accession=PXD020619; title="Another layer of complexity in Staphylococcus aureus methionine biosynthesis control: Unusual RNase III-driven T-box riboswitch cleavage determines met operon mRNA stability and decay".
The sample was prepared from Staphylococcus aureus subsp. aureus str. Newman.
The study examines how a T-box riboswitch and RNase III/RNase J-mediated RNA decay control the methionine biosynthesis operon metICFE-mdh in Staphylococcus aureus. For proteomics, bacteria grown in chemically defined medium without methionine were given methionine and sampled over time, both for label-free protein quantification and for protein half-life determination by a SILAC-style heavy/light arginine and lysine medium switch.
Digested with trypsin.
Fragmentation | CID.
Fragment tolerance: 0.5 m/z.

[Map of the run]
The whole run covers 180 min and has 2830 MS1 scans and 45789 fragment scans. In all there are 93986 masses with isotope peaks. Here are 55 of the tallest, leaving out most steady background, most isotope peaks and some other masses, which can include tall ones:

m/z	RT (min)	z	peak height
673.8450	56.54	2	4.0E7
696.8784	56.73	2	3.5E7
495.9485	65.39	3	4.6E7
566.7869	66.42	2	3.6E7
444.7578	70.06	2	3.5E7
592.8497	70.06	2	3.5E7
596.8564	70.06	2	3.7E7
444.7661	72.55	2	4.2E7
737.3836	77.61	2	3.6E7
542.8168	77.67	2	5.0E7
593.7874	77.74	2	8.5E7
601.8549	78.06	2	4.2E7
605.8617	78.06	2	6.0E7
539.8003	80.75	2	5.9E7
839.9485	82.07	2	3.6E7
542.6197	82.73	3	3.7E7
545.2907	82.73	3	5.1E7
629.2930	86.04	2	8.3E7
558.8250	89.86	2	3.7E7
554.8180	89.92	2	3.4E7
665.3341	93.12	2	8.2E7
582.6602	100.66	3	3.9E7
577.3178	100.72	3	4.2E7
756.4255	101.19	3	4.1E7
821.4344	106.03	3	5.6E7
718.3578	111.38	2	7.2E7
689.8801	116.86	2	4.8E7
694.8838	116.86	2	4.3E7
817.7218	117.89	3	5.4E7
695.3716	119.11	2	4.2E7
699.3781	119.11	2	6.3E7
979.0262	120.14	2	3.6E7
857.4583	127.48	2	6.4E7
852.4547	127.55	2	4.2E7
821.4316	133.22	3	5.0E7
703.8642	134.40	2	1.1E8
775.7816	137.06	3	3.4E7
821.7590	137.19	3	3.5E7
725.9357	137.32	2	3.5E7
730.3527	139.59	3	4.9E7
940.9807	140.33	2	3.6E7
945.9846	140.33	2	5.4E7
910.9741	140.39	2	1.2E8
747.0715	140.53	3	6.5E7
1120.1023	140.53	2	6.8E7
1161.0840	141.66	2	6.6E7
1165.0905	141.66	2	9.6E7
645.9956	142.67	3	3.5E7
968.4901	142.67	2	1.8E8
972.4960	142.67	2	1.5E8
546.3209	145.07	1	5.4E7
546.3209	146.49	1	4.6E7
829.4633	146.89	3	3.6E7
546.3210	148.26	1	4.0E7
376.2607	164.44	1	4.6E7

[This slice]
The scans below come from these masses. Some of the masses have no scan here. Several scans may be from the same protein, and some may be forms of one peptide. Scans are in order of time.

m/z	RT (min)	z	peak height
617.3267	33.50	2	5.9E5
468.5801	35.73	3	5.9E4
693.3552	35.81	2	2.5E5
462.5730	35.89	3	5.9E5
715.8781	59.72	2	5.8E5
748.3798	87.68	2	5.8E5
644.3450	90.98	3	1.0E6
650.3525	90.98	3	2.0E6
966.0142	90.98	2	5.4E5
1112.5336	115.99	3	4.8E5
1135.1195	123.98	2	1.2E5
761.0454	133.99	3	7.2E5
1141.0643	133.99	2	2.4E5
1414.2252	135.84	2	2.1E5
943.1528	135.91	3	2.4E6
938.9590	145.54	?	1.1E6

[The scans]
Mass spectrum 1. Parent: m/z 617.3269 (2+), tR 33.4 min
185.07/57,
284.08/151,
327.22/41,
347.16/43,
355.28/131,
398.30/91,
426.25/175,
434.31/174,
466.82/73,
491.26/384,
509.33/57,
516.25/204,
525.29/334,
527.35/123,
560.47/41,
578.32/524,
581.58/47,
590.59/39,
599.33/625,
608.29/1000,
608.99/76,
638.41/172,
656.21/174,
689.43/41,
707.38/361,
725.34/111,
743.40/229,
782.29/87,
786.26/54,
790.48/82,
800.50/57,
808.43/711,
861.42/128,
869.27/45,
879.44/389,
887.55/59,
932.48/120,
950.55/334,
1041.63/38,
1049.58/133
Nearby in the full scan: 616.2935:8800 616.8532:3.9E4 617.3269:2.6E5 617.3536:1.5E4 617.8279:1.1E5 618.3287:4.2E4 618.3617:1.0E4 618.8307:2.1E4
Fragment annotation: parent-H2O(2+) (608.29); y8 (808.43); y6 (578.32); y9 (879.44); y5 (491.26); y7 (707.38); y11(2+) (525.29); y10 (950.55); b8 (743.40); y11-H2O(2+) (516.25); b5 (426.25); y4 (434.31); b7-H2O (638.41); b3 (284.08); y11 (1049.58); b4 (355.28); y9-H2O (861.42); b6 (527.35); y10-H2O (932.48); b8-H2O (725.34); a5 (398.30); y8-H2O (790.48); y10-H2O(2+) (466.82); b10 (887.55); b6-H2O (509.33); b9 (800.50); b2 (185.07); y3 (347.16); a4 (327.22); y7-H2O (689.43); b12-H2O (1041.63)
Leading candidate: AIVAATESGSTAR (prob. 0.99)
From: Pyruvate kinase (pyk, Q99TG5)

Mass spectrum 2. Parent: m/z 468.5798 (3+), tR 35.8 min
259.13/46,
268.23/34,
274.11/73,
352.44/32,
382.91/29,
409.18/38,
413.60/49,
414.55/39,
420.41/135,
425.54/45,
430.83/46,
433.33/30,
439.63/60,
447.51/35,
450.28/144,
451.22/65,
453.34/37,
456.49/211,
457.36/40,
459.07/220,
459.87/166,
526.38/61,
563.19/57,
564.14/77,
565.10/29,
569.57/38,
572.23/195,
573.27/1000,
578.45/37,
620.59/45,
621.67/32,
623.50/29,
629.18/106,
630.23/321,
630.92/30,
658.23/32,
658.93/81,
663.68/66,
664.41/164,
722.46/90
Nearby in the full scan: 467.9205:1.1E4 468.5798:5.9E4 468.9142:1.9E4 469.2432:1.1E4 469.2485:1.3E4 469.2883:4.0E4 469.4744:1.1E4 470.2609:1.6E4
Fragment annotation: y9(2+) (573.27); y10(2+) (630.23); y7-H2O(2+) (459.07); y11(2+) (658.93); y4 (526.38); b3 (259.13)
Leading candidate: SGNPNR[Label:13C(6)15N(4)]ELLEEK[Label:13C(6)15N(2)] (prob. 0.99)
From: cysteine-S-conjugate beta-lyase (NWMN_0350, A0A0H3K6W7)

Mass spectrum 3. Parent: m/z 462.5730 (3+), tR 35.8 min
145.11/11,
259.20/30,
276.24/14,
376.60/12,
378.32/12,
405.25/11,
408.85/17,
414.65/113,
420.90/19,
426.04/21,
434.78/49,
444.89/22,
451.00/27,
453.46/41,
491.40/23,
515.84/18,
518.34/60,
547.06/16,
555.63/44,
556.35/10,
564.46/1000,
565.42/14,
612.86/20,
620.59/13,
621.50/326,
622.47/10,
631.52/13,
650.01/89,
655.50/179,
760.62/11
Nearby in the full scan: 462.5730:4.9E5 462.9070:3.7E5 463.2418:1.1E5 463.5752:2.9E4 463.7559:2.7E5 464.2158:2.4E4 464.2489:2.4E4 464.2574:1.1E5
Against scan 2, this peptide measures about 18.02 Da lighter. The peaks in common include scan 2's b3. Moved by the same mass, divided by the ion's charge: that scan's y9(2+) to 564.46, y10(2+) to 621.50, y11(2+) to 650.01.
Fragment annotation: y9(2+) (564.46); y10(2+) (621.50); y10(3+) (414.65); y11(2+) (650.01); y4 (518.34); b8(2+) (434.78); b3 (259.20); b9(2+) (491.40)
Leading candidate: SGNPNRELLEEK (prob. 0.99)
From: cysteine-S-conjugate beta-lyase (NWMN_0350, A0A0H3K6W7)

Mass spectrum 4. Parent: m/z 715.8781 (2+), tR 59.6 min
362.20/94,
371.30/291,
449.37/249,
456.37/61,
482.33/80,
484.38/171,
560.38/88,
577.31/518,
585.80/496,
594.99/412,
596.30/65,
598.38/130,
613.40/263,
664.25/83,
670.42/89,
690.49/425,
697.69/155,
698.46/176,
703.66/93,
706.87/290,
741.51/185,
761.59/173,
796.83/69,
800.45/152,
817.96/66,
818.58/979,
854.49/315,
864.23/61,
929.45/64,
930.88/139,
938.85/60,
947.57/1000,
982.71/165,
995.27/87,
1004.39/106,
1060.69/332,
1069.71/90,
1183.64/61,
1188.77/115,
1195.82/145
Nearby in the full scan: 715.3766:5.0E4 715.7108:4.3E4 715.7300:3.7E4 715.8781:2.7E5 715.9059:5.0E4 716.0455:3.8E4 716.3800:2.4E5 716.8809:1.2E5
Fragment annotation: y9 (947.57); y8 (818.58); y5 (577.31); y6 (690.49); y11(2+) (594.99); y10 (1060.69); b8 (854.49); b3 (371.30); parent-H2O(2+) (706.87); b5 (613.40); y4 (449.37); b7 (741.51); y7 (761.59); b4 (484.38); b9 (982.71); y8-H2O (800.45); y11 (1188.77); y3 (362.20); b10 (1069.71); b6 (670.42); y5-NH3 (560.38); b5-NH3 (596.30); y9-H2O (929.45); a4 (456.37); b11 (1183.64)
Leading candidate: LEQIEGAIQSNTK (prob. 0.99)
From: cysteine-S-conjugate beta-lyase (NWMN_0350, A0A0H3K6W7)

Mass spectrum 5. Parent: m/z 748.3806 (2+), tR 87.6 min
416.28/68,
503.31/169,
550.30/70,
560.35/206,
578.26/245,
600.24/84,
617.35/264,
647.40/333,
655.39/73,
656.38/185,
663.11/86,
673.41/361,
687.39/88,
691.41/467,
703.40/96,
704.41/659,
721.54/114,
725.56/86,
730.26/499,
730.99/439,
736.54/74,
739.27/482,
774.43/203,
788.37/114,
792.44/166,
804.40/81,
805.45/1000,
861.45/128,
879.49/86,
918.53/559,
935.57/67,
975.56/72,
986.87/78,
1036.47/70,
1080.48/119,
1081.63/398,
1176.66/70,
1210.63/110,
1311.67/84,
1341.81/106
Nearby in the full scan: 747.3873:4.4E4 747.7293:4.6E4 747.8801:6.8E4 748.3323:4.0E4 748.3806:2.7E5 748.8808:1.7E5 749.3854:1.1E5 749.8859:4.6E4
Fragment annotation: y7 (805.45); y6 (704.41); y8 (918.53); parent-H2O(2+) (739.27); b6 (691.41); y9 (1081.63); b6-H2O (673.41); y11-H2O(2+) (647.40); y5 (617.35); b5 (578.26); b5-H2O (560.35); b7-H2O (774.43); y11(2+) (656.38); y4 (503.31); b7 (792.44); b8-H2O (861.45); b10 (1080.48); y7-NH3 (788.37); y10 (1210.63); b12 (1341.81); y6-NH3 (687.39); b8 (879.49); y5-NH3 (600.24); y11 (1311.67); b9-H2O (975.56); a5 (550.30); b11-H2O (1176.66); y3 (416.28)
Leading candidate: ALTEYLTSNSNFK[Label:13C(6)15N(2)] (prob. 0.99)
From: Neutral metalloproteinase (aur, A0A0H3KFC0)

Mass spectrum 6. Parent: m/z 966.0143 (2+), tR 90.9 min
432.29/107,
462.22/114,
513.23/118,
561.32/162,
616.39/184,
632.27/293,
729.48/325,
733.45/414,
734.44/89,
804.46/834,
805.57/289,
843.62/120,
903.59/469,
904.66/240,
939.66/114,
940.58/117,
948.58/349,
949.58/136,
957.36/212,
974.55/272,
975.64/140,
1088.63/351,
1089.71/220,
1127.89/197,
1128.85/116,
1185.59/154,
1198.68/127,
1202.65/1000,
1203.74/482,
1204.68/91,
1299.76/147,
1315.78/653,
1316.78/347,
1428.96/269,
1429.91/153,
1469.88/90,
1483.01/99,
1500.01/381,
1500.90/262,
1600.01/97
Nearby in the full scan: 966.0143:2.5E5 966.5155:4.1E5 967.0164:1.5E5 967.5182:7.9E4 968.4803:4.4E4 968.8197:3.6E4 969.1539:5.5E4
Fragment annotation: y12 (1202.65); y8 (804.46); y13 (1315.78); y12 13C (1203.74); y9 (903.59); y7 (733.45); y15 (1500.01); y11 (1088.63); y13 13C (1316.78); b7 (729.48); y6 (632.27); y8 13C (805.57); y10 (974.55); y14 (1428.96); y15 13C (1500.90); y9 13C (904.66); y11 13C (1089.71); parent-H2O(2+) (957.36); b6 (616.39); y5 (561.32); y12-NH3 (1185.59); y14 13C (1429.91); b13 (1299.76); y10 13C (975.64); b12 (1198.68); b8 (843.62); b9-NH3 (940.58); y4 (462.22); b4 (432.29); b15 (1469.88); y7 13C (734.44)
Leading candidate: KSTDALLNNAVATAVETGR (prob. 0.99)
From: Pyruvate kinase (pyk, Q99TG5)

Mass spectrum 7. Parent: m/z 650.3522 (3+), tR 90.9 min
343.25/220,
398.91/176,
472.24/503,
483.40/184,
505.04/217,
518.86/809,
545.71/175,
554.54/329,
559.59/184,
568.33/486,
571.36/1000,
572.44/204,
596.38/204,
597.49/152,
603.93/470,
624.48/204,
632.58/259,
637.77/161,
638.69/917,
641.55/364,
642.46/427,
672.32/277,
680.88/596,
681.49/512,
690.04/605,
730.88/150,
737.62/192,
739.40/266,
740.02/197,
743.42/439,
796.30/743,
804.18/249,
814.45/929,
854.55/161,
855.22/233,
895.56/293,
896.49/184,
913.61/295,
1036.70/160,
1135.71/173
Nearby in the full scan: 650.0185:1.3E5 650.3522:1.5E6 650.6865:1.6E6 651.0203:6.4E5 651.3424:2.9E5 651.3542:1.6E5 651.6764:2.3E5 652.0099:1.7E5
Fragment annotation: y5 (571.36); y8 (814.45); b10(2+) (518.86); b14(2+) (690.04); b14-H2O(2+) (680.88); y4 (472.24); b11(2+) (568.33); b12(2+) (603.93); y7 (743.42); y6 (642.46); y9 (913.61); y9-H2O (895.56); b15(2+) (739.40); b16(2+) or y16-H2O(2+) (804.18); y3 (343.25); y5 13C (572.44); a6 (596.38); b6 (624.48); b7 (737.62); y9-H2O 13C (896.49); b9(2+) (483.40); b11-H2O(2+) (559.59); b11 (1135.71); b17(2+) or y17-H2O(2+) (854.55); b10 (1036.70)
Leading candidate: K[Label:13C(6)15N(2)]STDALLNNAVATAVETGR[Label:13C(6)15N(4)] (prob. 0.99)
From: Pyruvate kinase (pyk, Q99TG5)

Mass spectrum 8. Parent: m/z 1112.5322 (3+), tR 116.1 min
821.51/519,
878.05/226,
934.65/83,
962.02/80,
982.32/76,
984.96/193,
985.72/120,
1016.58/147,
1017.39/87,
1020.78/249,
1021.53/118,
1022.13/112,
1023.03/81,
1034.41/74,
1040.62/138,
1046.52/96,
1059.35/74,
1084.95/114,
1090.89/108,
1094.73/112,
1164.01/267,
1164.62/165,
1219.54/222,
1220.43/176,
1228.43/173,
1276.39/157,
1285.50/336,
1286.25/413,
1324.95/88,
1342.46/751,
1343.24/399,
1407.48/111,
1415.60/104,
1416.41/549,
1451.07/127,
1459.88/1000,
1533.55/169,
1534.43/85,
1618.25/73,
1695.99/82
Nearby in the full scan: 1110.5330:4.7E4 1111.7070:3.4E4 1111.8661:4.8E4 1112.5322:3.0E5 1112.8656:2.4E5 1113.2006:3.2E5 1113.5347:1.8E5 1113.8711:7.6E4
Fragment annotation: y23(2+) (1342.46); y13(2+) (821.51); y22(2+) (1285.50); y20(2+) (1164.01); y17(2+) (1020.78); y14(2+) (878.05); y16(2+) (984.96); y9-H2O (1164.62); y18(2+) (1084.95); y24(2+) (1415.60); y15(2+) (934.65); a9 (982.32)
Leading candidate: LSAFSFNDQTGQATLITNEDENFVK[Label:13C(6)15N(2)]DEQR[Label:13C(6)15N(4)] (prob. 0.90)
From: Neutral metalloproteinase (aur, A0A0H3KFC0)

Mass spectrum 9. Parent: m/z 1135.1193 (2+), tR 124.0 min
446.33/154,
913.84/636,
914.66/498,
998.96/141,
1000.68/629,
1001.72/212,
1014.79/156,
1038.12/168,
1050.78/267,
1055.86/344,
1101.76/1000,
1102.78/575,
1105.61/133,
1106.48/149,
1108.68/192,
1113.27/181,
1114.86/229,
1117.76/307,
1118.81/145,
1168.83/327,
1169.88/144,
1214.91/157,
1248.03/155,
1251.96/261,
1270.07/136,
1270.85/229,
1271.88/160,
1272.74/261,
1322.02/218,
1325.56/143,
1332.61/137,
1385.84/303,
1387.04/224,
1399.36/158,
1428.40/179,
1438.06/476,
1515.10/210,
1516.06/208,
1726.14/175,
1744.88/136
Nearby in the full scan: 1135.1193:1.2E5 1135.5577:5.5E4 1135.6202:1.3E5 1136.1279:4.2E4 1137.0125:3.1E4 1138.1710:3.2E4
Fragment annotation: y11 (1101.76); y9 (913.84); y10 (1000.68); y11 13C (1102.78); b10 (1055.86); b11 (1168.83); y14 (1385.84); b12-H2O (1251.96); y10 13C (1001.72); y15 (1515.10); y15 13C (1516.06); y12 (1214.91); y20(2+) (1014.79); y4 (446.33); b11 13C (1169.88); b9 (998.96); b12 (1270.07); y17 (1744.88)
Leading candidate: [Carbamidomethyl]-ALGLITEENGITSPSAIVGLEK (prob. 0.30)
From: Pyruvate kinase (pyk, Q99TG5), if the peptide is right

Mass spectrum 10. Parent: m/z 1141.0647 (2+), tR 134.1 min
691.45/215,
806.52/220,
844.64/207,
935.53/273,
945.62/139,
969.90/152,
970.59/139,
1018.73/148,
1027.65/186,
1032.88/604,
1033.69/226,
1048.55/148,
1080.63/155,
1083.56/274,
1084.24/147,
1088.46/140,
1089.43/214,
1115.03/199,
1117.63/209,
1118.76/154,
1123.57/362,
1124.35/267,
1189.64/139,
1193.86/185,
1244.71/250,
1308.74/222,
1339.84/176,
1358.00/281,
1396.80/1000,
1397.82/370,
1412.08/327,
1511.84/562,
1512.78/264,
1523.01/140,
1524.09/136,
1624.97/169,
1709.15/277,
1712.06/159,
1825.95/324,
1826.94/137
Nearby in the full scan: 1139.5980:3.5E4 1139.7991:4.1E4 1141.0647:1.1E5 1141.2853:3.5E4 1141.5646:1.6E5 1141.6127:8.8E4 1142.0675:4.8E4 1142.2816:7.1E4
Fragment annotation: y13 (1396.80); y14 (1511.84); y13 13C (1397.82); y17 (1825.95); y20(2+) (1083.56); y8 (935.53); y14 13C (1512.78); y7 (806.52); y6 (691.45); y10-H2O (1117.63); y12 (1339.84); y15 (1624.97); y16 (1712.06); y10-H2O 13C (1118.76); y9 (1048.55); y17 13C (1826.94)
Leading candidate: DININSIDGGFSLEDLTHQGK[Label:13C(6)15N(2)] (prob. 0.99)
From: Neutral metalloproteinase (aur, A0A0H3KFC0)

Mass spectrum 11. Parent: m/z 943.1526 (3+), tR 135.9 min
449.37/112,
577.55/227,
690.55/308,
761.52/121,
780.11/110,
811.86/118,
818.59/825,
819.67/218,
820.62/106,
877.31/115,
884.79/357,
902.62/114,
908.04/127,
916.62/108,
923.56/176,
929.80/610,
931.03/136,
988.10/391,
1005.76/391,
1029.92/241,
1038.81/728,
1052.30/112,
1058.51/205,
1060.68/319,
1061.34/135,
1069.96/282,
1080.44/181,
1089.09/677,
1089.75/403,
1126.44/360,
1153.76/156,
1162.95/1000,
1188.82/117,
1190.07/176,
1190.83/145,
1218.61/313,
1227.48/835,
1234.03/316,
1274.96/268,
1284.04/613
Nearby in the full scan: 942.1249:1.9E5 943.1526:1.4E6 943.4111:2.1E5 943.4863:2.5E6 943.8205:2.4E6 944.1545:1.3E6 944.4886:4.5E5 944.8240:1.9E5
Against scan 4, this peptide measures about 1396.69 Da heavier. The peaks in common include scan 4's y4, y5, y6, y7, y8, y10 and y11.
Fragment annotation: y21(2+) (1162.95); y22(2+) (1227.48); y8 (818.59); y19(2+) (1038.81); y20(2+) (1089.09); y23(2+) (1284.04); y18(2+) (988.10); b17(2+) (1005.76); b20(2+) (1126.44); b15(2+) (884.79); y10 (1060.68); b22(2+) (1234.03); y6 (690.55); b19(2+) (1069.96); y23-H2O(2+) (1274.96); y19-H2O(2+) (1029.92); y5 (577.55); y8 13C (819.67); y20-H2O(2+) (1080.44); b21(2+) (1190.07); y21-H2O(2+) (1153.76); y7 (761.52); y11 (1188.82); y4 (449.37); y14(2+) (780.11)
Leading candidate: FNIEFTTVDTTKLEQIEGAIQSNTK (prob. 0.99)
From: cysteine-S-conjugate beta-lyase (NWMN_0350, A0A0H3K6W7)

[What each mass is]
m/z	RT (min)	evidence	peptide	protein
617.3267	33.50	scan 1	AIVAATESGSTAR	pyk
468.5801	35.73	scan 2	SGNPNR[Label:13C(6)15N(4)]ELLEEK[Label:13C(6)15N(2)]	cysteine-S-conjugate beta-lyase (A0A0H3K6W7)
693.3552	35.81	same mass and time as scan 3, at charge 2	SGNPNRELLEEK	cysteine-S-conjugate beta-lyase (A0A0H3K6W7)
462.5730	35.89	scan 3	SGNPNRELLEEK	cysteine-S-conjugate beta-lyase (A0A0H3K6W7)
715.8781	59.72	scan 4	LEQIEGAIQSNTK	cysteine-S-conjugate beta-lyase (A0A0H3K6W7)
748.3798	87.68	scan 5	ALTEYLTSNSNFK[Label:13C(6)15N(2)]	aur
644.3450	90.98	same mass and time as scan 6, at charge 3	KSTDALLNNAVATAVETGR	pyk
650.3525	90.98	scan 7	K[Label:13C(6)15N(2)]STDALLNNAVATAVETGR[Label:13C(6)15N(4)]	pyk
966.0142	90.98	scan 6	KSTDALLNNAVATAVETGR	pyk
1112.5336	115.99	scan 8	LSAFSFNDQTGQATLITNEDENFVK[Label:13C(6)15N(2)]DEQR[Label:13C(6)15N(4)]	aur
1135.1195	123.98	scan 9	[Carbamidomethyl]-ALGLITEENGITSPSAIVGLEK (only a guess)	pyk, if the peptide is right
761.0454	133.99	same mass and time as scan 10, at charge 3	DININSIDGGFSLEDLTHQGK[Label:13C(6)15N(2)]	aur
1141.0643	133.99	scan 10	DININSIDGGFSLEDLTHQGK[Label:13C(6)15N(2)]	aur
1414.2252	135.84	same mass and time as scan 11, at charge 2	FNIEFTTVDTTKLEQIEGAIQSNTK	cysteine-S-conjugate beta-lyase (A0A0H3K6W7)
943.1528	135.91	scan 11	FNIEFTTVDTTKLEQIEGAIQSNTK	cysteine-S-conjugate beta-lyase (A0A0H3K6W7)
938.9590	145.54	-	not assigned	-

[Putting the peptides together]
- Scans 1, 6 and 7: 2 peptides of Pyruvate kinase (pyk, Q99TG5). These scans cover residues 374-386 and 425-443 of its 585 residues. Scan 9 may belong here too.
- Scans 2, 3, 4 and 11: 3 peptides of cysteine-S-conjugate beta-lyase (NWMN_0350, A0A0H3K6W7). These scans cover residues 48-59 and 113-137 of its 386 residues.
- Scans 5, 8 and 10: 3 peptides of Neutral metalloproteinase (aur, A0A0H3KFC0). These scans cover residues 224-273 and 465-477 of its 509 residues.